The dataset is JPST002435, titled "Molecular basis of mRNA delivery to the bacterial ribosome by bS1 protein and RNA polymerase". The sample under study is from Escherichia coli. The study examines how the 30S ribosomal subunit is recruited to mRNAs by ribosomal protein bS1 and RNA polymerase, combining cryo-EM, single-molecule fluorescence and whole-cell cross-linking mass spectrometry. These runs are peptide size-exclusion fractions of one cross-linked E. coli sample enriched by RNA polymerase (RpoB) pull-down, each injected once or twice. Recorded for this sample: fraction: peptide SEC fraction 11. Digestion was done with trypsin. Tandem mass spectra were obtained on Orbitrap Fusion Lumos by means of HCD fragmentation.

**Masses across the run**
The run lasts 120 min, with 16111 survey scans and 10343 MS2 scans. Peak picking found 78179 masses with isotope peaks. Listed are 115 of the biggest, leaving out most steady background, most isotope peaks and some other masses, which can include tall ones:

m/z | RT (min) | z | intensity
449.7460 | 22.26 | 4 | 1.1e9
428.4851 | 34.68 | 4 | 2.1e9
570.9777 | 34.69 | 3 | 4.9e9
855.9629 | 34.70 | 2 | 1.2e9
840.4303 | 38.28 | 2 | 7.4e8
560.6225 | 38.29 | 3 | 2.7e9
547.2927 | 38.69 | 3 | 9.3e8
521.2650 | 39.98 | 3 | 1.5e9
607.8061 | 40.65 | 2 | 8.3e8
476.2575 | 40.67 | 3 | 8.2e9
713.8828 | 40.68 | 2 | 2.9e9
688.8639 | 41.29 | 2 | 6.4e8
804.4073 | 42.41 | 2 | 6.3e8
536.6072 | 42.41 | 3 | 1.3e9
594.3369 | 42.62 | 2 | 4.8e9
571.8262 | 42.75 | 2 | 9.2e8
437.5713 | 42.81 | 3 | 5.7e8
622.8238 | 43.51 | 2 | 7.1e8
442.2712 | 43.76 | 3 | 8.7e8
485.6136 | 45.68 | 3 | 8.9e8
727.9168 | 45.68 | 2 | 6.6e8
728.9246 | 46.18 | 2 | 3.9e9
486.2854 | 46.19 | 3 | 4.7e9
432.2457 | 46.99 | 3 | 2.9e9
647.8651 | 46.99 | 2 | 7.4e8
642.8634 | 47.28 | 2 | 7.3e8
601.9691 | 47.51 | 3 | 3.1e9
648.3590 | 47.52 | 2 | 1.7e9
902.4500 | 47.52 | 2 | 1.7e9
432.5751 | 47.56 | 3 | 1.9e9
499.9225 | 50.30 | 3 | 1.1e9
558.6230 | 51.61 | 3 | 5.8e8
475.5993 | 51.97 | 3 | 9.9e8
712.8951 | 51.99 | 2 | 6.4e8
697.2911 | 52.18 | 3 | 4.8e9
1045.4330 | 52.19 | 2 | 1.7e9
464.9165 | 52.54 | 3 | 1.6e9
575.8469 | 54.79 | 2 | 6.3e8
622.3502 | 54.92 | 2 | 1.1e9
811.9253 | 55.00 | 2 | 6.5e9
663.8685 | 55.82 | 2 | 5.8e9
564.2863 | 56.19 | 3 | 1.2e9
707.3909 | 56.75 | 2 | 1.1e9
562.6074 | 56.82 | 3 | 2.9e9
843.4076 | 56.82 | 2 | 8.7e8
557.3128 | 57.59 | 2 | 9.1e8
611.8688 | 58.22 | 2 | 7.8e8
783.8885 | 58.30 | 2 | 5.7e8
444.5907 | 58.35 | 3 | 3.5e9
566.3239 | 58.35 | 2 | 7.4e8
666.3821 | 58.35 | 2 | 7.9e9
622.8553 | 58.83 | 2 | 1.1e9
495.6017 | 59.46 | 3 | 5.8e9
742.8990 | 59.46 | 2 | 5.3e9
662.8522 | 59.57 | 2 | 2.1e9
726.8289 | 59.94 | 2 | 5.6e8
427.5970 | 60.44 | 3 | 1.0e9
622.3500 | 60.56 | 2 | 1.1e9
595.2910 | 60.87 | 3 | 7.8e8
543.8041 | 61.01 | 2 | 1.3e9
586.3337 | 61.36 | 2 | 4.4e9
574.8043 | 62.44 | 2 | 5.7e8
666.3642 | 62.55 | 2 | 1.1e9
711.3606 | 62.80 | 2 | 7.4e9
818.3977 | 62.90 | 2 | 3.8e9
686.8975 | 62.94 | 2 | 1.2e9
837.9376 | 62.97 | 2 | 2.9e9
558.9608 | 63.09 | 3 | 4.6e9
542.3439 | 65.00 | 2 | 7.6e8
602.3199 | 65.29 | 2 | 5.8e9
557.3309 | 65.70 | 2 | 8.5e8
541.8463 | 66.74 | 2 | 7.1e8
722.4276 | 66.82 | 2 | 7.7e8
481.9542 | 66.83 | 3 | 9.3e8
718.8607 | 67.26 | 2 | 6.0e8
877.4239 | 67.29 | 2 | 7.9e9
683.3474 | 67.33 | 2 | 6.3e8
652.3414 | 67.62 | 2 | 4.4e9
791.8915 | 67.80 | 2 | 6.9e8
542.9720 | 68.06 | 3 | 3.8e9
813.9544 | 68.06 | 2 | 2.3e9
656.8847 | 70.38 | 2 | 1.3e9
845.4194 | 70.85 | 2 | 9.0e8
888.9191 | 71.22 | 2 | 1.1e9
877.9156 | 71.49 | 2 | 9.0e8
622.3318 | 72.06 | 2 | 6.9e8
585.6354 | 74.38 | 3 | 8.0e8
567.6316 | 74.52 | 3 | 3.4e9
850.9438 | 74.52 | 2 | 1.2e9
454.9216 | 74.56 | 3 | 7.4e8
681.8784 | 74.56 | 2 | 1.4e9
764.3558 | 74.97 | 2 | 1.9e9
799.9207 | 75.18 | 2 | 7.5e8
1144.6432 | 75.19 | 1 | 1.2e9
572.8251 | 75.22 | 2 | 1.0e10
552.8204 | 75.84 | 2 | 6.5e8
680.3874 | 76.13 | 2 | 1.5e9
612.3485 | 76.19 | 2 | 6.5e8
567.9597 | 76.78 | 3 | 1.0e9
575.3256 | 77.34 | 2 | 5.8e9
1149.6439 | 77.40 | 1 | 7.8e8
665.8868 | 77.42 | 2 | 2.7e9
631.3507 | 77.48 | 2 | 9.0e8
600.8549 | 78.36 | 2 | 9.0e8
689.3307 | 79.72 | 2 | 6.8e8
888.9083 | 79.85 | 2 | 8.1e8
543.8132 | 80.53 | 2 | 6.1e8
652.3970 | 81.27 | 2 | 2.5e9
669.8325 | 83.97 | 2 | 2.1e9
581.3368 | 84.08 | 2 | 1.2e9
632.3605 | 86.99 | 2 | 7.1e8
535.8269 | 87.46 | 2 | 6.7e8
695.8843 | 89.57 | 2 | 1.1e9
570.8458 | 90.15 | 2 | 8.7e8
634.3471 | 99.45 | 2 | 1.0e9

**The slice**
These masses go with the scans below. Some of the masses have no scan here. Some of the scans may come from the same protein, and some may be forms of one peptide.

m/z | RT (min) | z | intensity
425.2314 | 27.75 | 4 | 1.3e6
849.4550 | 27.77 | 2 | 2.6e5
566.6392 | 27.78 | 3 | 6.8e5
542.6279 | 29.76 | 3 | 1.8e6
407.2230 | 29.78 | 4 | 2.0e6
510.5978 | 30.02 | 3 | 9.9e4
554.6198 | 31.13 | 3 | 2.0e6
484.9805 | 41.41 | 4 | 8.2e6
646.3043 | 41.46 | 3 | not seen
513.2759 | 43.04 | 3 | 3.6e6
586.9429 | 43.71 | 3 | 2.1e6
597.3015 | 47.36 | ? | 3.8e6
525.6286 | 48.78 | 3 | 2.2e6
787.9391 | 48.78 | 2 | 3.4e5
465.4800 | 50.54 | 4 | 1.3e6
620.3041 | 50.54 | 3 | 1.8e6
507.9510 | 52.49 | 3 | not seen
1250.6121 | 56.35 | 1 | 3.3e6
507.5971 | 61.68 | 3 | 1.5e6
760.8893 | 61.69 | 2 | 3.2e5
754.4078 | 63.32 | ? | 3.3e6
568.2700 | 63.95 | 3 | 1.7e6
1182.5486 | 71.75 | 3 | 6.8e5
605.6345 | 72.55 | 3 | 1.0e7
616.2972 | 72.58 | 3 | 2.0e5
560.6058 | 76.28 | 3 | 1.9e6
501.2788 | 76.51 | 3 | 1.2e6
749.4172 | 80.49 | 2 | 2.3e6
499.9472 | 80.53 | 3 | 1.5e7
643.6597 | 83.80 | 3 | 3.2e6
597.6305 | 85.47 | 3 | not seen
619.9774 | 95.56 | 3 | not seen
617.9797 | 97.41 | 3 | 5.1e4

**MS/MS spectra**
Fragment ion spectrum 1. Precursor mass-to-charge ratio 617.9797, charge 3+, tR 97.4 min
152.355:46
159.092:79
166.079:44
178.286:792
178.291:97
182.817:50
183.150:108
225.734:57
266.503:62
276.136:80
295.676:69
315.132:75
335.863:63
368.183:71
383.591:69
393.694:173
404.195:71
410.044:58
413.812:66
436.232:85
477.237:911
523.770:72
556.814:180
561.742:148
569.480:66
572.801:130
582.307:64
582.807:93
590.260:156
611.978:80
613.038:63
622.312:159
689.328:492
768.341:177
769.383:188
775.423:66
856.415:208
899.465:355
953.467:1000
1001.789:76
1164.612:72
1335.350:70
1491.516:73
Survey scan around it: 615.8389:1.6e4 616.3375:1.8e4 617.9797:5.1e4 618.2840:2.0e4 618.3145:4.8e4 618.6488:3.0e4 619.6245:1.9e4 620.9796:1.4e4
Assigned peaks: 436.232 (y_4); 622.312 (y_5); 769.383 (y_6); 856.415 (y_7); 953.467 (y_8); 477.237 (y_8++); 582.307 (y_10++); 276.136 (b_2); 404.195 (b_3); 590.260 (b_5); 689.328 (b_6); 899.465 (b_8); 611.978 (p-H2O+++); 315.132 (QGE internal); 159.092 (imm(W))
Peptide: FQQGEVPLPSFWGGFR, very strong, 99%
Source protein: Pyridoxine/pyridoxamine 5'-phosphate oxidase (pdxH, Q8X647)

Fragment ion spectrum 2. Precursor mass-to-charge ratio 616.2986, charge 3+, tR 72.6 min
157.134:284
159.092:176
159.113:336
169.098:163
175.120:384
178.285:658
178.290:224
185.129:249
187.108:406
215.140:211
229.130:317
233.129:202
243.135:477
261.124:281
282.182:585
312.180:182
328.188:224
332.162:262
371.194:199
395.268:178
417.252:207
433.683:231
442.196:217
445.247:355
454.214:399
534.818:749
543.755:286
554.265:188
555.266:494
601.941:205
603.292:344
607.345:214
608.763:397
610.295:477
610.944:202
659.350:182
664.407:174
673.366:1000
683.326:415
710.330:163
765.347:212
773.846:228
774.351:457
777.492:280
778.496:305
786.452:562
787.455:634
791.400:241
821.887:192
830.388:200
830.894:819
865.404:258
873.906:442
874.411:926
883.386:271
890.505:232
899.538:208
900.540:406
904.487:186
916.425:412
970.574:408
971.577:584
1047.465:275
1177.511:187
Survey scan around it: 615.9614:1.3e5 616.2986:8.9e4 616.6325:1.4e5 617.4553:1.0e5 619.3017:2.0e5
Assigned peaks: 175.120 (y_1); 312.180 (y_2); 555.266 (y_5); 683.326 (y_6); 1177.511 (y_9); 774.351 (y_12++); 830.894 (y_13++); 554.265 (y_13+++); 874.411 (y_14++); 187.108 (b_2); 883.386 (y_7-H2O); 442.196 (y_7-H2O++); 765.347 (y_12-H2O++); 821.887 (y_13-H2O++); 865.404 (y_14-H2O++); 169.098 (b_2-H2O); 282.182 (b_3-H2O); 159.113 (a_2); 610.295 (p-H2O+++); 371.194 (LEQ internal); 159.092 (imm(W))
Peptide: VSLEQIEFW[Dioxidation]QGGEHR, strong, 85%
Source protein: Pyridoxine/pyridoxamine 5'-phosphate oxidase (pdxH, Q8X647)

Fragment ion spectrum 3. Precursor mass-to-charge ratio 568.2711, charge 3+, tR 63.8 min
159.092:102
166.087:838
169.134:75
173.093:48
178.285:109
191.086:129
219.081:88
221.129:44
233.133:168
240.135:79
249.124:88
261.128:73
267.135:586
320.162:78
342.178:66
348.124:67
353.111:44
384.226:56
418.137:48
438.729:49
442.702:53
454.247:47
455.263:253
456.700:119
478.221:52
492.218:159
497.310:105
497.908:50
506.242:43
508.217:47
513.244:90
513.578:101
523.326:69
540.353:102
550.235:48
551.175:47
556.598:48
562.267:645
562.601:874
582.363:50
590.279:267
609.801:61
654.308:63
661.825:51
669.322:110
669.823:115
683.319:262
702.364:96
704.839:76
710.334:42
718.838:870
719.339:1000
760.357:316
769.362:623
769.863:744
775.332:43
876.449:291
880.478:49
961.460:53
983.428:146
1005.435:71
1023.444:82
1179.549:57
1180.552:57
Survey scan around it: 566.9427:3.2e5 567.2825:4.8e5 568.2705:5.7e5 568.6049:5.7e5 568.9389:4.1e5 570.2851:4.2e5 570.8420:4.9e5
Assigned peaks: 166.087 (y_1); 267.135 (y_2); 219.081 (b_2); 348.124 (b_3); 775.332 (b_7); 456.700 (b_8++); 983.428 (b_9); 492.218 (b_9++); 1179.549 (b_11); 590.279 (b_11++); 683.319 (b_12++); 718.838 (b_13++); 769.362 (b_14++); 249.124 (y_2-H2O); 320.162 (y_3-H2O); 506.242 (y_4-H2O); 702.364 (y_6-H2O); 513.244 (y_9-H2O++); 669.823 (y_12-NH3++); 760.357 (b_14-H2O++); 191.086 (a_2); 562.267 (p-H2O+++); 173.093 (AT internal); 454.247 (APVW internal); 508.217 (PSDHA internal); 159.092 (imm(W)); 562.601 (p-H2O+++ iso1); 719.339 (b_13++ iso1); 769.863 (b_14++ iso1); 1180.552 (b_11 iso1)
Peptide: SMEKPSDHAPVWATF, very strong, 99%
Source protein: Exodeoxyribonuclease III (xthA, P09030)

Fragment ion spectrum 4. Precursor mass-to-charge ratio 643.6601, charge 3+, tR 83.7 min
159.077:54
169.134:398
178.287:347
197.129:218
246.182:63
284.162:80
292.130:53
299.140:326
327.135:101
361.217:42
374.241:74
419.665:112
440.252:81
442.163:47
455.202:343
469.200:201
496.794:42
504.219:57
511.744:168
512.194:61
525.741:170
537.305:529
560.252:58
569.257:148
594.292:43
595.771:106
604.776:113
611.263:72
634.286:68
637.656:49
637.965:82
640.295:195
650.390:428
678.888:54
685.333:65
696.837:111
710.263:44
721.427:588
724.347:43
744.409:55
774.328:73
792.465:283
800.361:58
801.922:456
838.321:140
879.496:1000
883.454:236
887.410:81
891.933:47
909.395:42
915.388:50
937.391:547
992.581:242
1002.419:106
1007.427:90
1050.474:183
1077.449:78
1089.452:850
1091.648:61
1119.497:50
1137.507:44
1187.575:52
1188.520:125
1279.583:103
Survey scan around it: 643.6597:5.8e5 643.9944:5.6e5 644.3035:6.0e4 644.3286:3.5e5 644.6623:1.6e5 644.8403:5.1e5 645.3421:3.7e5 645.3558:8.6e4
Assigned peaks: 246.182 (y_2); 374.241 (y_3); 537.305 (y_4); 650.390 (y_5); 721.427 (y_6); 361.217 (y_6++); 792.465 (y_7); 879.496 (y_8); 440.252 (y_8++); 992.581 (y_9); 496.794 (y_9++); 1091.648 (y_10); 678.888 (y_12++); 744.409 (y_13++); 801.922 (y_14++); 883.454 (y_15++); 327.135 (b_2); 442.163 (b_3); 710.263 (b_5); 838.321 (b_6); 419.665 (b_6++); 937.391 (b_7); 469.200 (b_7++); 1050.474 (b_8); 525.741 (b_8++); 1137.507 (b_9); 569.257 (b_9++); 604.776 (b_10++); 1279.583 (b_11); 640.295 (b_11++); 696.837 (b_12++); 891.933 (b_15++); 1119.497 (b_9-H2O); 560.252 (b_9-H2O++); 595.771 (b_10-H2O++); 299.140 (a_2); 909.395 (a_7); 637.656 (p-H2O+++); 159.077 (SA internal); 292.130 (YQ internal); 512.194 (DMHQ internal)
Peptide: YYDMHQVISAALYQVK, very strong, 99%
Source protein: UDP-galactopyranose mutase (glf, P37747)

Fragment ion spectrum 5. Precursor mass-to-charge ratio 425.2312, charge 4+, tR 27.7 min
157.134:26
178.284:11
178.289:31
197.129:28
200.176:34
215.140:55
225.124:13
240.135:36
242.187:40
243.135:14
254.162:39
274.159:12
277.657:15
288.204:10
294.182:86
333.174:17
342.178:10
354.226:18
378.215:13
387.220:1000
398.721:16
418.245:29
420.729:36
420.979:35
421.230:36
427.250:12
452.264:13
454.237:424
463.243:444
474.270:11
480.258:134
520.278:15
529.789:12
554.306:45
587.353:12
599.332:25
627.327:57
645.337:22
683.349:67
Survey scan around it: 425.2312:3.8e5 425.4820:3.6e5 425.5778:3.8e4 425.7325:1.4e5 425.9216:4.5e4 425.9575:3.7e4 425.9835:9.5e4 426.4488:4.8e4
Assigned peaks: 294.182 (y_2); 520.278 (y_4); 387.220 (y_6++); 243.135 (b_2); 463.243 (b_8++); 378.215 (y_6-H2O++); 225.124 (b_2-H2O); 454.237 (b_8-H2O++); 215.140 (a_2); 420.729 (p-H2O++++); 420.979 (p-NH3++++); 254.162 (PR internal); 480.258 (PRPE internal); 627.327 (PRPEF internal); 421.230 (p-NH3++++ iso1)
Peptide: ELEKPGRDPRPEFK, strong, 90%
Source protein: Protein YhgF (yhgF, P46837)

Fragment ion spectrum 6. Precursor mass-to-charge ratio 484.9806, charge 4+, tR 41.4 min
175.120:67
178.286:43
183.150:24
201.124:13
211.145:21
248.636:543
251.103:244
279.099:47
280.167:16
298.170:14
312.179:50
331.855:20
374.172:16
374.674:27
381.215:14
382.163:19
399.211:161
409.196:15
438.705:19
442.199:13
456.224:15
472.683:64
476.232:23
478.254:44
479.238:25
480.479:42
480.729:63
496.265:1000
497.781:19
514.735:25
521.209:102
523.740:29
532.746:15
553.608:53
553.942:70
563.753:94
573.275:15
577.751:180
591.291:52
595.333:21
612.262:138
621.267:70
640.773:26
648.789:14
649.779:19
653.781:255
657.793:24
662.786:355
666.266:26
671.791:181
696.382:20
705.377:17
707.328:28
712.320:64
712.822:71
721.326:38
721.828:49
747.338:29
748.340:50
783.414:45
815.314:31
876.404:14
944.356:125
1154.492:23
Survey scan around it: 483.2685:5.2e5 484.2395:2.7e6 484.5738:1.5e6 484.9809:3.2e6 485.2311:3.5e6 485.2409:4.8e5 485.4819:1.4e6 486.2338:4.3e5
Assigned peaks: 175.120 (y_1); 312.179 (y_2); 399.211 (y_3); 496.265 (y_4); 248.636 (y_4++); 595.333 (y_5); 298.170 (y_5++); 696.382 (y_6); 783.414 (y_7); 331.855 (y_9+++); 553.608 (y_14+++); 456.224 (y_15++++); 279.099 (b_2); 815.314 (b_6); 944.356 (b_7); 472.683 (b_7++); 521.209 (b_8++); 1154.492 (b_9); 577.751 (b_9++); 621.267 (b_10++); 671.791 (b_11++); 721.326 (b_12++); 478.254 (y_4-H2O); 479.238 (y_4-NH3); 612.262 (b_10-H2O++); 662.786 (b_11-H2O++); 712.320 (b_12-H2O++); 251.103 (a_2); 480.479 (p-H2O++++); 480.729 (p-NH3++++); 183.150 (PL-CO internal); 201.124 (LS internal); 211.145 (PL internal); 553.942 (y_14+++ iso1); 712.822 (b_12-H2O++ iso1); 721.828 (b_12++ iso1)
Peptide: DYFDHHEPLSTVPSHR, very strong, 99%
Source protein: Protein YhgF (yhgF, P46837)

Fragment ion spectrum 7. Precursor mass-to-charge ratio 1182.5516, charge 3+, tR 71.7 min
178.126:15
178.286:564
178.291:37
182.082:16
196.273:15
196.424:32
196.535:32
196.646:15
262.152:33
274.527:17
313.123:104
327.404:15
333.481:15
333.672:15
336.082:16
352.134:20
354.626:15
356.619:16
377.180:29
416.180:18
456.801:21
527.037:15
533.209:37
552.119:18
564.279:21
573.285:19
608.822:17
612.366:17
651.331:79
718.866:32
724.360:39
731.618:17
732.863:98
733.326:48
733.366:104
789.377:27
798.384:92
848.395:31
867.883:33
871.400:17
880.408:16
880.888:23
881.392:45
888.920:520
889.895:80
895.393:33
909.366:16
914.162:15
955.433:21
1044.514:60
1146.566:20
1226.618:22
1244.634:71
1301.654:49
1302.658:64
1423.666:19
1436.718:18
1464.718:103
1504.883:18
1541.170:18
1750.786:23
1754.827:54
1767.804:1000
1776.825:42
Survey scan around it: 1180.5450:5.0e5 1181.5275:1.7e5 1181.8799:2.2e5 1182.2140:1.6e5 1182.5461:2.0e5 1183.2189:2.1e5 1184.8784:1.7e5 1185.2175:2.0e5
Assigned peaks: 573.285 (b_12++); 1244.634 (b_13); 1301.654 (b_14); 651.331 (b_14++); 1464.718 (b_15); 732.863 (b_15++); 564.279 (b_12-H2O++); 1226.618 (b_13-H2O); 1776.825 (b_19-NH3); 888.920 (b_19-NH3++); 1436.718 (a_15); 733.366 (b_15++ iso1); 1302.658 (b_14 iso1)
Peptide: ASFSSTLSGHLGVGYSNGAGMESPWNAVAGVNWSF isolated at M+1, weak, 60%
Source protein: Autotransporter domain-containing protein (AU473_15570, A0AAN1E3M2), if the peptide is right

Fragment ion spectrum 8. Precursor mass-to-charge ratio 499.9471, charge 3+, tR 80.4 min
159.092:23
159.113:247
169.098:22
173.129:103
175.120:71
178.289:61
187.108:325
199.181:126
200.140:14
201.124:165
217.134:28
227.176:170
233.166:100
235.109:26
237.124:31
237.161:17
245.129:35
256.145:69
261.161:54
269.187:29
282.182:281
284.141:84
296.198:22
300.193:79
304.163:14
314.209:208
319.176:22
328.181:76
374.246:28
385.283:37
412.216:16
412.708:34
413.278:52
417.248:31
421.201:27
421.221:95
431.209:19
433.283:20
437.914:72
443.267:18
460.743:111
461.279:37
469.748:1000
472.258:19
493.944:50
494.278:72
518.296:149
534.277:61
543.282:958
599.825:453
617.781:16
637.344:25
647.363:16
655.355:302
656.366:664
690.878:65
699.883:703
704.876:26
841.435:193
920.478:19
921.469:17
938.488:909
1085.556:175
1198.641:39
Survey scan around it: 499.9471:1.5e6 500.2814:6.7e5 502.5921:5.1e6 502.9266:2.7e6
Assigned peaks: 175.120 (y_1); 304.163 (y_2); 417.248 (y_3); 518.296 (y_4); 655.355 (y_5); 328.181 (y_5++); 841.435 (y_6); 421.221 (y_6++); 938.488 (y_7); 469.748 (y_7++); 1085.556 (y_8); 543.282 (y_8++); 1198.641 (y_9); 599.825 (y_9++); 656.366 (y_10++); 437.914 (y_10+++); 699.883 (y_11++); 187.108 (b_2); 300.193 (b_3); 413.278 (b_4); 637.344 (y_5-H2O); 319.176 (y_5-H2O++); 412.216 (y_6-H2O++); 412.708 (y_6-NH3++); 920.478 (y_7-H2O); 921.469 (y_7-NH3); 460.743 (y_7-H2O++); 534.277 (y_8-H2O++); 647.363 (y_10-H2O++); 690.878 (y_11-H2O++); 169.098 (b_2-H2O); 282.182 (b_3-H2O); 159.113 (a_2); 385.283 (a_4); 493.944 (p-H2O+++); 173.129 (SL-CO internal); 199.181 (LL-CO internal); 201.124 (SL internal); 217.134 (FP-CO internal); 227.176 (LL internal); 233.166 (LF-CO internal); 245.129 (FP internal); 256.145 (PW-CO internal); 261.161 (LF internal); 284.141 (PW internal); 296.198 (SLL-H2O internal); 314.209 (SLL internal); 374.246 (LLF internal); 421.201 (PWH internal); 431.209 (FPW internal); 461.279 (SLLF internal); 159.092 (imm(W)); 494.278 (p-H2O+++ iso1)
Peptide: VSLLFPWHTLER, very strong, 99%
Source protein: Pyridoxine/pyridoxamine 5'-phosphate oxidase (pdxH, Q8X647)

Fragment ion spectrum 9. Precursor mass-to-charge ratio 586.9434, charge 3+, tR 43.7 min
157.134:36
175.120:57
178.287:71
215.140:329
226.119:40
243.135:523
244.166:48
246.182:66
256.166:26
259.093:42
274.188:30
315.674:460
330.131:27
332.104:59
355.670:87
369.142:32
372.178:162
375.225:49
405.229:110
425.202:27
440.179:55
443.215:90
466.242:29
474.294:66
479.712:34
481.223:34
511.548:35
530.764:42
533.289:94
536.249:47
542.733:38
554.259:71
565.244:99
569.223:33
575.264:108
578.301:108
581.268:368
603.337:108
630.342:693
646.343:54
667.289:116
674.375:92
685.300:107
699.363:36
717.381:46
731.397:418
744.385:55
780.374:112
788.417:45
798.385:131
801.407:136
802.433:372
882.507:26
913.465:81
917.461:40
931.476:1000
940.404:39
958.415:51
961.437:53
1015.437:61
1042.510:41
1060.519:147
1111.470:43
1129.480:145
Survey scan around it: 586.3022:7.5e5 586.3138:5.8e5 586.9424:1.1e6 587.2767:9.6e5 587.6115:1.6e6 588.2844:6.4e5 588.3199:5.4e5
Assigned peaks: 175.120 (y_1); 274.188 (y_2); 405.229 (y_3); 533.289 (y_4); 630.342 (y_5); 315.674 (y_5++); 744.385 (y_6); 801.407 (y_7); 961.437 (y_8); 481.223 (y_8++); 554.259 (b_5); 685.300 (b_6); 798.385 (b_7); 958.415 (b_8); 479.712 (b_8++); 1015.437 (b_9); 1129.480 (b_10); 565.244 (b_10++); 536.249 (b_5-H2O); 667.289 (b_6-H2O); 780.374 (b_7-H2O); 940.404 (b_8-H2O); 1111.470 (b_10-H2O); 581.268 (p-NH3+++); 332.104 (C[Carbamidomethyl]GN internal)
Peptide: ETSHVMLC[Carbamidomethyl]GNPQMVR, very strong, 99%
Source protein: Flavodoxin/ferredoxin--NADP reductase (fpr, P28861)

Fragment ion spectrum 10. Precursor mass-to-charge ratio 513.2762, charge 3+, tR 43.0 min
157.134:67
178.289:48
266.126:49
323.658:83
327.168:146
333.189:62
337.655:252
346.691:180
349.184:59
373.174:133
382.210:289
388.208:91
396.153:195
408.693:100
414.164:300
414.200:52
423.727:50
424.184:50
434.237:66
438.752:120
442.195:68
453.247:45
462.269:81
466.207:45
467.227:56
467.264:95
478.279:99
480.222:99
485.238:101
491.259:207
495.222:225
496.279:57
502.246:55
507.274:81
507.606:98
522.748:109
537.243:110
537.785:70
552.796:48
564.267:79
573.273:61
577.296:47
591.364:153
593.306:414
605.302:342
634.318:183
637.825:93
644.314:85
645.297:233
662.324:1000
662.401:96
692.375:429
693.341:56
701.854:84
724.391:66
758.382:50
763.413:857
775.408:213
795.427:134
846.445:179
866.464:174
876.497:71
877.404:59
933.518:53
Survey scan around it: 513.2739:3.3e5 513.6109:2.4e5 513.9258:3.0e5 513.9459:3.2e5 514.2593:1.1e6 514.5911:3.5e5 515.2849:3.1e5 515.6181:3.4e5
Assigned peaks: 333.189 (y_3); 434.237 (y_4); 491.259 (y_5); 605.302 (y_6); 662.324 (y_7); 775.408 (y_8); 388.208 (y_8++); 846.445 (y_9); 423.727 (y_9++); 480.222 (b_4); 593.306 (b_5); 692.375 (b_6); 346.691 (b_6++); 763.413 (b_7); 382.210 (b_7++); 876.497 (b_8); 438.752 (b_8++); 933.518 (b_9); 467.264 (b_9++); 552.796 (b_11++); 644.314 (y_7-H2O); 645.297 (y_7-NH3); 758.382 (y_8-NH3); 507.274 (p-H2O+++); 507.606 (p-NH3+++)
Peptide: HNVELVAIGNGTASR, very strong, 99%
Source protein: Protein YhgF (yhgF, P46837)
Apparently also in the isolation window: HQAEAHAAIDTFTK, 3+, precursor 513.92. Ions: 266.126 (b_2); 466.207 (b_4); 496.279 (y_4); 537.243 (b_5); 724.391 (y_6); 795.427 (y_7); 866.464 (y_8)

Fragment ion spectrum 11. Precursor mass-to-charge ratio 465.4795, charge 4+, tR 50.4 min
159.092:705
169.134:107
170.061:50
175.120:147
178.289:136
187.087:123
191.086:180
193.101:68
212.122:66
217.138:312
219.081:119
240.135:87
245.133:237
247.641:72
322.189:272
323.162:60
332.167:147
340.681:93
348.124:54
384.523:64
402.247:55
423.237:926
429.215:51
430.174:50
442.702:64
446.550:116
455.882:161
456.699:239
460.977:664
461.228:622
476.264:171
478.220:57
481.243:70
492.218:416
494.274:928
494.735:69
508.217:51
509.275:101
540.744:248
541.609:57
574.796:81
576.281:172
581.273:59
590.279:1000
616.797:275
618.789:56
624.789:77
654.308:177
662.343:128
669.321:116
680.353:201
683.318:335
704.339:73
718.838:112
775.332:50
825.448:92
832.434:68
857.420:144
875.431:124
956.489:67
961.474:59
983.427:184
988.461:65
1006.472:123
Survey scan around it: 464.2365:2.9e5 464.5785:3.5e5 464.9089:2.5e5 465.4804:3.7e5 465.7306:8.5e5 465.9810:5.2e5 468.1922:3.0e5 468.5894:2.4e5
Relative to scan 3, the neutral mass is about 156.10 Da heavier. Recurring here: scan 3's b_3, b_7, b_8++, b_9, b_9++, b_11++, b_12++ and b_13++. Moved by the same mass: scan 3's y_1 to 322.189 (y_2 here), y_2 to 423.237 (y_3 here).
Assigned peaks: 175.120 (y_1); 322.189 (y_2); 423.237 (y_3); 212.122 (y_3++); 494.274 (y_4); 247.641 (y_4++); 680.353 (y_5); 340.681 (y_5++); 219.081 (b_2); 348.124 (b_3); 775.332 (b_7); 456.699 (b_8++); 983.427 (b_9); 492.218 (b_9++); 540.744 (b_10++); 590.279 (b_11++); 683.318 (b_12++); 455.882 (b_12+++); 718.838 (b_13++); 476.264 (y_4-H2O); 662.343 (y_5-H2O); 332.167 (y_5-NH3++); 581.273 (b_11-H2O++); 191.086 (a_2); 460.977 (p-H2O++++); 461.228 (p-NH3++++); 508.217 (PSDHA internal); 159.092 (imm(W))
Peptide: SMEKPSDHAPVWATFR, very strong, 99%
Source protein: Exodeoxyribonuclease III (xthA, P09030)

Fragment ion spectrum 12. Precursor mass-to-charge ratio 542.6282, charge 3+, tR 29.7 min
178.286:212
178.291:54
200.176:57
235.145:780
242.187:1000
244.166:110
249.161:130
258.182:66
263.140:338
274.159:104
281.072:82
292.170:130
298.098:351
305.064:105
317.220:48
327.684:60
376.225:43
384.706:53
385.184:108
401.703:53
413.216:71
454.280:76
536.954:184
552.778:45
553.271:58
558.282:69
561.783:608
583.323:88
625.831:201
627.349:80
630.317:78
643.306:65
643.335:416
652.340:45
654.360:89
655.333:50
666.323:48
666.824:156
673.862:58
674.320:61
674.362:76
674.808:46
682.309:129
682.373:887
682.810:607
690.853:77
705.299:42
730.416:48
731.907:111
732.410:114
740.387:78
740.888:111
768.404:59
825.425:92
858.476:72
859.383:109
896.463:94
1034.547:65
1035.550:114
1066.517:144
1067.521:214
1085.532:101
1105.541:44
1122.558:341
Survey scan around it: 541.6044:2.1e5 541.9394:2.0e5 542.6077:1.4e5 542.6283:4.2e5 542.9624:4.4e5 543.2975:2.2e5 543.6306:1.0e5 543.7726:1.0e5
Assigned peaks: 317.220 (y_3); 454.280 (y_4); 583.323 (y_5); 654.360 (y_6); 327.684 (y_6++); 768.404 (y_7); 384.706 (y_7++); 825.425 (y_8); 413.216 (y_8++); 896.463 (y_9); 1122.558 (y_11); 561.783 (y_11++); 625.831 (y_12++); 682.373 (y_13++); 731.907 (y_14++); 263.140 (b_2); 376.225 (b_3); 730.416 (b_6); 858.476 (b_8); 655.333 (b_12++); 690.853 (b_13++); 740.387 (b_14++); 1105.541 (y_11-NH3); 552.778 (y_11-H2O++); 553.271 (y_11-NH3++); 673.862 (y_13-NH3++); 235.145 (a_2); 536.954 (p-NH3+++); 242.187 (LK internal); 674.362 (y_13-NH3++ iso1); 732.410 (y_14++ iso1); 740.888 (b_14++ iso1)
Peptide: YVLKPEAGNAEHAVK, very strong, 99%
Source protein: Phosphoglucomutase (pgm, P36938)

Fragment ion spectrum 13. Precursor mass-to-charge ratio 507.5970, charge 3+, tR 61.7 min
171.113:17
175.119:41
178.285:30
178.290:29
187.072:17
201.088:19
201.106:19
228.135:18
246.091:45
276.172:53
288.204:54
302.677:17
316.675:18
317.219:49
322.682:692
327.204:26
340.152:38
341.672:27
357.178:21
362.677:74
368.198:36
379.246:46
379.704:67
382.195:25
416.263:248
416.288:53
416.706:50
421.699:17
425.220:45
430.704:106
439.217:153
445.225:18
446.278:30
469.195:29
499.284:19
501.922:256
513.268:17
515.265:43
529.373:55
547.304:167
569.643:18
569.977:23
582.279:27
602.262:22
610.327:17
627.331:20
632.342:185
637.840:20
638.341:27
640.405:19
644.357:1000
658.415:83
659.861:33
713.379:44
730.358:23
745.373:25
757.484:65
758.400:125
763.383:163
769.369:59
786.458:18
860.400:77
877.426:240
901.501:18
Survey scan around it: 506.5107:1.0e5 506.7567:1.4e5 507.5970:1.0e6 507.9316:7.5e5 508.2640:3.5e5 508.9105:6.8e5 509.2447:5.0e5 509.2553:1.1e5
Assigned peaks: 175.119 (y_1); 288.204 (y_2); 416.263 (y_3); 547.304 (y_4); 644.357 (y_5); 322.682 (y_5++); 758.400 (y_6); 379.704 (y_6++); 445.225 (y_7++); 276.172 (b_2); 446.278 (b_4); 632.342 (b_6); 316.675 (b_6++); 763.383 (b_7); 382.195 (b_7++); 877.426 (b_8); 439.217 (b_8++); 627.331 (y_5-NH3); 745.373 (b_7-H2O); 860.400 (b_8-NH3); 430.704 (b_8-NH3++); 501.922 (p-NH3+++); 171.113 (GL internal); 187.072 (GE internal); 228.135 (GLG internal); 246.091 (MN internal); 357.178 (GLGE internal)
Peptide: FKGLGEMNPMQLR, very strong, 99%
Source protein: DNA topoisomerase 4 subunit B (parE, P20083)

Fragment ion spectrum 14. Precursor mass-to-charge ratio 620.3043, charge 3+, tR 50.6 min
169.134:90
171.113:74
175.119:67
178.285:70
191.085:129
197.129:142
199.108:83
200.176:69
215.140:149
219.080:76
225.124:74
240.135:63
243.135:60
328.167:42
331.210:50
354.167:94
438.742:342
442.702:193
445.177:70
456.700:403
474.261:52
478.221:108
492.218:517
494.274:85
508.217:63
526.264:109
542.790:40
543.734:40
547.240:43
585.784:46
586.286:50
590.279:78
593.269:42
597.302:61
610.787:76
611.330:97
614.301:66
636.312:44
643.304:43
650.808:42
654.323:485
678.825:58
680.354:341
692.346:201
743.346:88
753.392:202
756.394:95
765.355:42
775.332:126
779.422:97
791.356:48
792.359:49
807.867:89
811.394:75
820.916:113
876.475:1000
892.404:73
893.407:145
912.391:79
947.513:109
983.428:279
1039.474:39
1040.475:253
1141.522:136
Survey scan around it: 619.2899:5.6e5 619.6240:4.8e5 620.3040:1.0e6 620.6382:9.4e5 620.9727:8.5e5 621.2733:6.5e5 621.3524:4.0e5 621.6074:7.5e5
The same neutral mass as scan 11, at another charge and at about the same time. Recurring here: scan 11's b_7, b_8++, b_9, b_9++, b_11++, y_1, y_4 and y_5.
Assigned peaks: 175.119 (y_1); 494.274 (y_4); 680.354 (y_5); 779.422 (y_6); 876.475 (y_7); 438.742 (y_7++); 947.513 (y_8); 474.261 (y_8++); 542.790 (y_9++); 692.346 (y_12++); 756.394 (y_13++); 820.916 (y_14++); 219.080 (b_2); 775.332 (b_7); 912.391 (b_8); 456.700 (b_8++); 983.428 (b_9); 492.218 (b_9++); 590.279 (b_11++); 191.085 (a_2); 614.301 (p-H2O+++); 169.134 (PV-CO internal); 197.129 (PV internal); 508.217 (PSDHA internal)
Peptide: SMEKPSDHAPVWATFR, very strong, 99%
Source protein: Exodeoxyribonuclease III (xthA, P09030)

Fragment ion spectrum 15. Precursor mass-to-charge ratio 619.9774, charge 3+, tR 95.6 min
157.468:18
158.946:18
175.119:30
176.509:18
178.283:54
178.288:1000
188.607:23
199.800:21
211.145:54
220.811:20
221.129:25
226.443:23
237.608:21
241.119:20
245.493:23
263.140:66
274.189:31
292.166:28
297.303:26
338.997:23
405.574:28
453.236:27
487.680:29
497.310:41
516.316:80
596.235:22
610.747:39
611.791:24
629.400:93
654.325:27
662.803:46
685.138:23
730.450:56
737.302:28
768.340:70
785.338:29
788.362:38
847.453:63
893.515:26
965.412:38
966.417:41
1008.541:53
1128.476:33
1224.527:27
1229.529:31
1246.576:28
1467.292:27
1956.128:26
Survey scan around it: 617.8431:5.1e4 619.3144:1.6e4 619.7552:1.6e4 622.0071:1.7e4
Assigned peaks: 175.119 (y_1); 274.189 (y_2); 516.316 (y_4); 629.400 (y_5); 730.450 (y_6); 893.515 (y_7); 1008.541 (y_8); 737.302 (b_6); 965.412 (b_8); 1128.476 (b_9); 1229.529 (b_10); 221.129 (a_2); 966.417 (b_8 iso1)
Peptide: FTTEEEIDYTIELVR, very strong, 99%
Source protein: Cysteine desulfurase IscS (iscS, P0A6B9)

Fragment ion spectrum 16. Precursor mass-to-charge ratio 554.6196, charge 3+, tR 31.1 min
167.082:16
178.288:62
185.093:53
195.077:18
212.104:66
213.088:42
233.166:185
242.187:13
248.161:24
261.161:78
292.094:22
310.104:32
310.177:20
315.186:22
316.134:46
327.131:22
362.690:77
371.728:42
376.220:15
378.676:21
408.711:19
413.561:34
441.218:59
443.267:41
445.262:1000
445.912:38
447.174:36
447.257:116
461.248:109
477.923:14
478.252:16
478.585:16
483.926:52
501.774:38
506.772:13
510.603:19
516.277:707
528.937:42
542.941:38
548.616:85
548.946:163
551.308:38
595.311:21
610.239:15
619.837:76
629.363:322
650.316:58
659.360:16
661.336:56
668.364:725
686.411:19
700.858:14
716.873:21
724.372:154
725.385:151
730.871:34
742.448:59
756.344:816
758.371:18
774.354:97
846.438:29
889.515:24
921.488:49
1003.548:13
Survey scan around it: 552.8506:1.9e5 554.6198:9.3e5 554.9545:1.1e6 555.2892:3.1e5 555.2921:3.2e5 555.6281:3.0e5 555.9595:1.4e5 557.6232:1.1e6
Assigned peaks: 650.316 (y_6); 846.438 (y_8); 501.774 (y_9++); 551.308 (y_10++); 619.837 (y_11++); 668.364 (y_12++); 445.912 (y_12+++); 725.385 (y_13++); 483.926 (y_13+++); 516.277 (y_14+++); 213.088 (b_2); 327.131 (b_3); 408.711 (b_7++); 506.772 (b_9++); 758.371 (b_14++); 659.360 (y_12-H2O++); 716.873 (y_13-NH3++); 195.077 (b_2-H2O); 310.104 (b_3-NH3); 185.093 (a_2); 548.616 (p-H2O+++); 548.946 (p-NH3+++); 686.411 (PHVRPV internal)
Peptide: DPNPHVRPVPGYGEK, very strong, 99%
Source protein: Luciferase-like monooxygenase (yhbW, P0ADV5)

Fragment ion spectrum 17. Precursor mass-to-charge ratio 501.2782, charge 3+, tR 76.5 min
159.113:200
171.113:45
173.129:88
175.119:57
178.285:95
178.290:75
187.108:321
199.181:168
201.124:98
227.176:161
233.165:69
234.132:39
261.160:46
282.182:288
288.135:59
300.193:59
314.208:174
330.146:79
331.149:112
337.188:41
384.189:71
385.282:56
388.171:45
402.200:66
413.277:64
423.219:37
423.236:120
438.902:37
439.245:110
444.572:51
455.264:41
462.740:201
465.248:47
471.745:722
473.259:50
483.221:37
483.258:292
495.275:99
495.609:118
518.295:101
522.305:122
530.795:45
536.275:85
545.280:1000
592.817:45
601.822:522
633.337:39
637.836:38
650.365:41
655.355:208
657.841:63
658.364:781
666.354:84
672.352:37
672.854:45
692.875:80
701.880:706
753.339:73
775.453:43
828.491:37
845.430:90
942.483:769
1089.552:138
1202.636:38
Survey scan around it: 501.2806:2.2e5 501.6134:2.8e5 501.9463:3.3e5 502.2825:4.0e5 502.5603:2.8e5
Relative to scan 8, this peptide measures about 3.99 Da heavier. The peaks in common include that scan's b_2, b_3, b_4, y_1, y_4 and y_5. Shifted by that mass, divided by the ion's charge: that scan's y_6 to 845.430, y_6++ to 423.219, y_7 to 942.483, y_7++ to 471.745, y_8 to 1089.552.
Assigned peaks: 175.119 (y_1); 518.295 (y_4); 655.355 (y_5); 845.430 (y_6); 423.219 (y_6++); 942.483 (y_7); 471.745 (y_7++); 1089.552 (y_8); 545.280 (y_8++); 1202.636 (y_9); 601.822 (y_9++); 658.364 (y_10++); 439.245 (y_10+++); 701.880 (y_11++); 187.108 (b_2); 300.193 (b_3); 413.277 (b_4); 462.740 (y_7-H2O++); 536.275 (y_8-H2O++); 592.817 (y_9-H2O++); 692.875 (y_11-H2O++); 282.182 (b_3-H2O); 159.113 (a_2); 385.282 (a_4); 495.275 (p-H2O+++); 173.129 (SL-CO internal); 199.181 (LL-CO internal); 201.124 (SL internal); 227.176 (LL internal); 233.165 (LF-CO internal); 261.160 (LF internal); 288.135 (PW[Trp->Kynurenin] internal); 314.208 (SLL internal); 495.609 (p-H2O+++ iso1)
Peptide: VSLLFPW[Trp->Kynurenin]HTLER, strong, 90%
Source protein: Pyridoxine/pyridoxamine 5'-phosphate oxidase (pdxH, Q8X647)

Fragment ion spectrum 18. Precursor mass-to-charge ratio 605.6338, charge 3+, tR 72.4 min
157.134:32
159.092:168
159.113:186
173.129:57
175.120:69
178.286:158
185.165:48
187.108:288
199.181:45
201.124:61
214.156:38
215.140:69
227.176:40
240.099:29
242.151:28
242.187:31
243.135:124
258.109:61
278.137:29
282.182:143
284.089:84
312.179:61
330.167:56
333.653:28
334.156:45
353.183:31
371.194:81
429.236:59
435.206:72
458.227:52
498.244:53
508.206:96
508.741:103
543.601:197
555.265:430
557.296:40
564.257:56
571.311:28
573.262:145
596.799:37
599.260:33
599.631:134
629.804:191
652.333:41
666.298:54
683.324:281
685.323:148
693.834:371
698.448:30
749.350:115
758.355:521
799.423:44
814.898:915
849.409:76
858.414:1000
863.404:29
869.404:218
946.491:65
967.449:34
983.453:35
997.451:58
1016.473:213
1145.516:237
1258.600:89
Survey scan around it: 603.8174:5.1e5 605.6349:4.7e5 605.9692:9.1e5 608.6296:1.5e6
Against scan 2, this peptide measures about 31.99 Da lighter. Shared peaks include that scan's b_2, y_1, y_2, y_5 and y_6. Moved by the same mass, divided by the ion's charge: that scan's y_9 to 1145.516, y_12++ to 758.355, y_13++ to 814.898, y_13+++ to 543.601, y_14++ to 858.414.
Assigned peaks: 175.120 (y_1); 312.179 (y_2); 498.244 (y_4); 555.265 (y_5); 278.137 (y_5++); 683.324 (y_6); 869.404 (y_7); 435.206 (y_7++); 1016.473 (y_8); 508.741 (y_8++); 1145.516 (y_9); 573.262 (y_9++); 1258.600 (y_10); 629.804 (y_10++); 693.834 (y_11++); 758.355 (y_12++); 814.898 (y_13++); 543.601 (y_13+++); 858.414 (y_14++); 187.108 (b_2); 429.236 (b_4); 557.296 (b_5); 799.423 (b_7); 946.491 (b_8); 666.298 (y_6-NH3); 333.653 (y_6-NH3++); 564.257 (y_9-H2O++); 685.323 (y_11-NH3++); 749.350 (y_12-H2O++); 849.409 (y_14-H2O++); 282.182 (b_3-H2O); 159.113 (a_2); 599.631 (p-H2O+++); 173.129 (SL-CO internal); 201.124 (SL internal); 214.156 (QI-CO internal); 215.140 (LE-CO internal); 240.099 (EQ-H2O internal); 242.151 (QI internal); 243.135 (LE internal); 258.109 (EQ internal); 330.167 (SLE internal); 334.156 (FW internal); 353.183 (LEQ-H2O internal); 371.194 (LEQ internal); 458.227 (SLEQ internal); 159.092 (imm(W))
Peptide: VSLEQIEFWQGGEHR, very strong, 99%
Source protein: Pyridoxine/pyridoxamine 5'-phosphate oxidase (pdxH, Q8X647)

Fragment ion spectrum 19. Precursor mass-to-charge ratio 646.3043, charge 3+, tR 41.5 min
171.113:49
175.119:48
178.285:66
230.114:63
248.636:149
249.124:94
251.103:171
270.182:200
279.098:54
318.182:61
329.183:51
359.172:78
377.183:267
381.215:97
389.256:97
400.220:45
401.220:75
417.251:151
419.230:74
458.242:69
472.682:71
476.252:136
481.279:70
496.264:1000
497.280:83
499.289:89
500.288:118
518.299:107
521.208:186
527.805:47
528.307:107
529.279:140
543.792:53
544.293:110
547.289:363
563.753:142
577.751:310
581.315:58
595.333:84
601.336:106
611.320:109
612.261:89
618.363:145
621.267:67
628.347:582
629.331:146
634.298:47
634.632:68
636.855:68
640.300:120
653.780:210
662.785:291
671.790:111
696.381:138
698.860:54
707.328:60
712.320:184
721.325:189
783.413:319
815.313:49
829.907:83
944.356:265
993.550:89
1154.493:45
Same neutral mass as scan 6, at another charge and at about the same time. Recurring here: that scan's b_11++, b_12++, y_1, y_4, y_4++, y_5, y_6 and y_7.
Assigned peaks: 175.119 (y_1); 496.264 (y_4); 248.636 (y_4++); 595.333 (y_5); 696.381 (y_6); 783.413 (y_7); 993.550 (y_9); 497.280 (y_9++); 698.860 (y_12++); 829.907 (y_14++); 279.098 (b_2); 815.313 (b_6); 944.356 (b_7); 472.682 (b_7++); 521.208 (b_8++); 1154.493 (b_9); 577.751 (b_9++); 621.267 (b_10++); 671.790 (b_11++); 721.325 (b_12++); 612.261 (b_10-H2O++); 662.785 (b_11-H2O++); 712.320 (b_12-H2O++); 251.103 (a_2); 640.300 (p-H2O+++)
Peptide: DYFDHHEPLSTVPSHR, very strong, 99%
Source protein: Protein YhgF (yhgF, P46837)

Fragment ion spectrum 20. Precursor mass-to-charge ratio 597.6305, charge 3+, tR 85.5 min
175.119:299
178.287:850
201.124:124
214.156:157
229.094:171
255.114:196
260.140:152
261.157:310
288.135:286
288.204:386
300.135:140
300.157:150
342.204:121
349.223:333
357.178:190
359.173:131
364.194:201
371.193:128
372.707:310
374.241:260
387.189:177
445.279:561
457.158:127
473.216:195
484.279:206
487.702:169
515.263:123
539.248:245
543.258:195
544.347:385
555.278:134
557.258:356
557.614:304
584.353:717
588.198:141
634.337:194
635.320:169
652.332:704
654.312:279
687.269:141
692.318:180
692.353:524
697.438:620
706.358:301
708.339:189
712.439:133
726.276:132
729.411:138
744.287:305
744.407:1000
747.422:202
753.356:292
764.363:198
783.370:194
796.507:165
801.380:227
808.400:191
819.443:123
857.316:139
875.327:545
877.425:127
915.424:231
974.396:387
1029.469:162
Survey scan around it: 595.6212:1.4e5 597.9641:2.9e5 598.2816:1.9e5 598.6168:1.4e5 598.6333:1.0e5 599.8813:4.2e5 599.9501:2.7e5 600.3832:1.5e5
Assigned peaks: no ion series assigned
Peptide: unknown

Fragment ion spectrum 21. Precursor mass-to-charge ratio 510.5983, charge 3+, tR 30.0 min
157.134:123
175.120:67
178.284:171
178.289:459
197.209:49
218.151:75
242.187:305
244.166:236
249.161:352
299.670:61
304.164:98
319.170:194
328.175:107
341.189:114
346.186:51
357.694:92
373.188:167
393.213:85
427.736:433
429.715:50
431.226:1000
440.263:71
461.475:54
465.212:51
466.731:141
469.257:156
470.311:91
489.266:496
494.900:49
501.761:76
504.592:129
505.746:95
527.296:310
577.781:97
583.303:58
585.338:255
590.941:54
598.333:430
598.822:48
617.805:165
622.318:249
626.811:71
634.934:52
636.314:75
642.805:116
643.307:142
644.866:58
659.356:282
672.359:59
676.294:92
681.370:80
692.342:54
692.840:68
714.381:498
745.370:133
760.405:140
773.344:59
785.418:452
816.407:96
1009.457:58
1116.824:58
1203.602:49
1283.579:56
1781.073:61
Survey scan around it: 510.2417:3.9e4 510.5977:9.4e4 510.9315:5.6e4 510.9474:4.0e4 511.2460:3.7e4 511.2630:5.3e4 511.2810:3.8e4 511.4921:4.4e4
Assigned peaks: 440.263 (y_4); 527.296 (y_5); 598.333 (y_6); 299.670 (y_6++); 745.370 (y_7); 373.188 (y_7++); 816.407 (y_8); 470.311 (b_4); 585.338 (b_5); 714.381 (b_6); 357.694 (b_6++); 785.418 (b_7); 393.213 (b_7++); 466.731 (b_8++); 642.805 (b_12++); 692.342 (b_13++); 681.370 (y_7-CH4SO); 341.189 (y_7-CH4SO++); 489.266 (p-CH4SO+++); 504.592 (p-H2O+++); 643.307 (b_12++ iso1); 692.840 (b_13++ iso1)
Peptide: RISLDEAM[Oxidation]ASGHVK, very strong, 99%
Source protein: Phosphoglucomutase (pgm, P36938)

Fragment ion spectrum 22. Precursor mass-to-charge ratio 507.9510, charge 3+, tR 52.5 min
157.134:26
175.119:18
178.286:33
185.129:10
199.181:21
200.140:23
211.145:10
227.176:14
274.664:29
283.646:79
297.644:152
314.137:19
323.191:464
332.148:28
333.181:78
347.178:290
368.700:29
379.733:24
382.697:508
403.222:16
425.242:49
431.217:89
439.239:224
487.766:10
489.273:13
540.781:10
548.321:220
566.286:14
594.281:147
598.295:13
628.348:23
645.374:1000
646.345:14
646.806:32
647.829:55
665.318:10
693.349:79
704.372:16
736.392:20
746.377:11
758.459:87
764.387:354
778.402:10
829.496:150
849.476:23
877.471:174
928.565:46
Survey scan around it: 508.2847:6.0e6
Assigned peaks: 175.119 (y_1); 548.321 (y_4); 274.664 (y_4++); 645.374 (y_5); 323.191 (y_5++); 758.459 (y_6); 379.733 (y_6++); 829.496 (y_7); 928.565 (y_8); 332.148 (b_3); 431.217 (b_4); 594.281 (b_5); 297.644 (b_5++); 693.349 (b_6); 347.178 (b_6++); 764.387 (b_7); 382.697 (b_7++); 877.471 (b_8); 439.239 (b_8++); 487.766 (b_9++); 628.348 (y_5-NH3); 314.137 (b_3-H2O); 746.377 (b_7-H2O); 403.222 (a_4); 566.286 (a_5); 736.392 (a_7); 849.476 (a_8); 157.134 (AL-CO internal); 185.129 (AL internal); 211.145 (LP internal)
Peptide: HGHVYVALPPLYR, very strong, 99%
Source protein: DNA topoisomerase 4 subunit B (parE, P20083)

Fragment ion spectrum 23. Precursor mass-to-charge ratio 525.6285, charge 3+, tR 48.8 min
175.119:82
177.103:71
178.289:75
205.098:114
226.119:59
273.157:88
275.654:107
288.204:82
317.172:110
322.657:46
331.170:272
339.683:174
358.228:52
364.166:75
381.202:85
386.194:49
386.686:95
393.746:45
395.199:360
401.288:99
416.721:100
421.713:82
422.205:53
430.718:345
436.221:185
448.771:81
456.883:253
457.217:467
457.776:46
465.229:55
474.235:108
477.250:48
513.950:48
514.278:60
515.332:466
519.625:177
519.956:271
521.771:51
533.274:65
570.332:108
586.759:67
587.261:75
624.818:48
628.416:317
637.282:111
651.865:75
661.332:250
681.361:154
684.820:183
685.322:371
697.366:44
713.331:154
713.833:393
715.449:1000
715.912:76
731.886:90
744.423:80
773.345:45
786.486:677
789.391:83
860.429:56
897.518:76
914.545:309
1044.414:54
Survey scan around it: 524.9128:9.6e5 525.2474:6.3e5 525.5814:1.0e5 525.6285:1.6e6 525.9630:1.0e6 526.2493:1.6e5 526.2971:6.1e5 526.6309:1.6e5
Assigned peaks: 175.119 (y_1); 288.204 (y_2); 401.288 (y_3); 515.332 (y_4); 628.416 (y_5); 715.449 (y_6); 358.228 (y_6++); 786.486 (y_7); 393.746 (y_7++); 914.545 (y_8); 457.776 (y_8++); 570.332 (y_10++); 651.865 (y_11++); 715.912 (y_12++); 744.423 (y_13++); 273.157 (b_3); 436.221 (b_4); 533.274 (b_5); 661.332 (b_6); 331.170 (b_6++); 789.391 (b_7); 395.199 (b_7++); 860.429 (b_8); 430.718 (b_8++); 474.235 (b_9++); 897.518 (y_8-NH3); 448.771 (y_8-H2O++); 322.657 (b_6-NH3++); 386.194 (b_7-H2O++); 386.686 (b_7-NH3++); 421.713 (b_8-H2O++); 422.205 (b_8-NH3++); 465.229 (b_9-H2O++); 521.771 (b_10-H2O++); 519.625 (p-H2O+++); 519.956 (p-NH3+++); 226.119 (PQ internal)
Peptide: SGKYPQQASLNLLR, very strong, 99%
Source protein: Probable DNA endonuclease SmrA (smrA, P76053)

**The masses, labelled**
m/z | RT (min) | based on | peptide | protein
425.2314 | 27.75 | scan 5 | ELEKPGRDPRPEFK | yhgF
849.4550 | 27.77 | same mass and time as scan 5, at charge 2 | ELEKPGRDPRPEFK | yhgF
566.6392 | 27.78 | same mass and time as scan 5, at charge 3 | ELEKPGRDPRPEFK | yhgF
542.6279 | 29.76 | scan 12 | YVLKPEAGNAEHAVK | pgm
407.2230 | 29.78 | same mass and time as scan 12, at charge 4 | YVLKPEAGNAEHAVK | pgm
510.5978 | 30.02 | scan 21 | RISLDEAM[Oxidation]ASGHVK | pgm
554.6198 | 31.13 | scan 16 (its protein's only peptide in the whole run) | DPNPHVRPVPGYGEK | yhbW (rests on one peptide)
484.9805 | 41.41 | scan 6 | DYFDHHEPLSTVPSHR | yhgF
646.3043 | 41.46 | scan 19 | DYFDHHEPLSTVPSHR | yhgF
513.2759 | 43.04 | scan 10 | HNVELVAIGNGTASR | yhgF
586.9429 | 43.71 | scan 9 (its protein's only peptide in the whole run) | ETSHVMLC[Carbamidomethyl]GNPQMVR | fpr (rests on one peptide)
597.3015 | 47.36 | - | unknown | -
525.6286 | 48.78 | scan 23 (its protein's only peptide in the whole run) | SGKYPQQASLNLLR | smrA (rests on one peptide)
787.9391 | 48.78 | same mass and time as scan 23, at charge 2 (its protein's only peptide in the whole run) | SGKYPQQASLNLLR | smrA (rests on one peptide)
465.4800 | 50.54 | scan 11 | SMEKPSDHAPVWATFR | xthA
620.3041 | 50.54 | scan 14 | SMEKPSDHAPVWATFR | xthA
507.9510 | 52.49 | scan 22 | HGHVYVALPPLYR | parE
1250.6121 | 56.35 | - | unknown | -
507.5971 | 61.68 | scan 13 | FKGLGEMNPMQLR | parE
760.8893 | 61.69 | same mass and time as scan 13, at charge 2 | FKGLGEMNPMQLR | parE
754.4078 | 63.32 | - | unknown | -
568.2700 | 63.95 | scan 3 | SMEKPSDHAPVWATF | xthA
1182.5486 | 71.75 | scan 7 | ASFSSTLSGHLGVGYSNGAGMESPWNAVAGVNWSF isolated at M+1 (uncertain) | Autotransporter domain-containing protein (A0AAN1E3M2), if the peptide is right
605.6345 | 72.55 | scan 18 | VSLEQIEFWQGGEHR | pdxH
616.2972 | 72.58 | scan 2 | VSLEQIEFW[Dioxidation]QGGEHR | pdxH
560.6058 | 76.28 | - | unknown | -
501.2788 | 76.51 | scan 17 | VSLLFPW[Trp->Kynurenin]HTLER | pdxH
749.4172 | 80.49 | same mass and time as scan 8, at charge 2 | VSLLFPWHTLER | pdxH
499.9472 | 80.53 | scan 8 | VSLLFPWHTLER | pdxH
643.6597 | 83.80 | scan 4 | YYDMHQVISAALYQVK | glf
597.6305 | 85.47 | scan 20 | unknown | -
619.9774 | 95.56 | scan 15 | FTTEEEIDYTIELVR | iscS
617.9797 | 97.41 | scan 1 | FQQGEVPLPSFWGGFR | pdxH

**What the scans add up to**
- Scans 1, 2, 8, 17 and 18: 3 peptides of Pyridoxine/pyridoxamine 5'-phosphate oxidase (pdxH, Q8X647). These scans cover residues 99-110 and 167-197 of its 218 residues.
- Scans 3, 11 and 14: 2 peptides of Exodeoxyribonuclease III (xthA, P09030). These scans cover residues 252-267 of its 268 residues.
- Scans 5, 6, 10 and 19: 3 peptides of Protein YhgF (yhgF, P46837). These scans cover residues 207-222, 378-392 and 621-634 of its 773 residues.
- Scans 12 and 21: 2 peptides of Phosphoglucomutase (pgm, P36938). These scans cover residues 27-41 and 190-203 of its 546 residues.
- Scans 13 and 22: 2 peptides of DNA topoisomerase 4 subunit B (parE, P20083). These scans cover residues 516-528 and 563-575 of its 630 residues.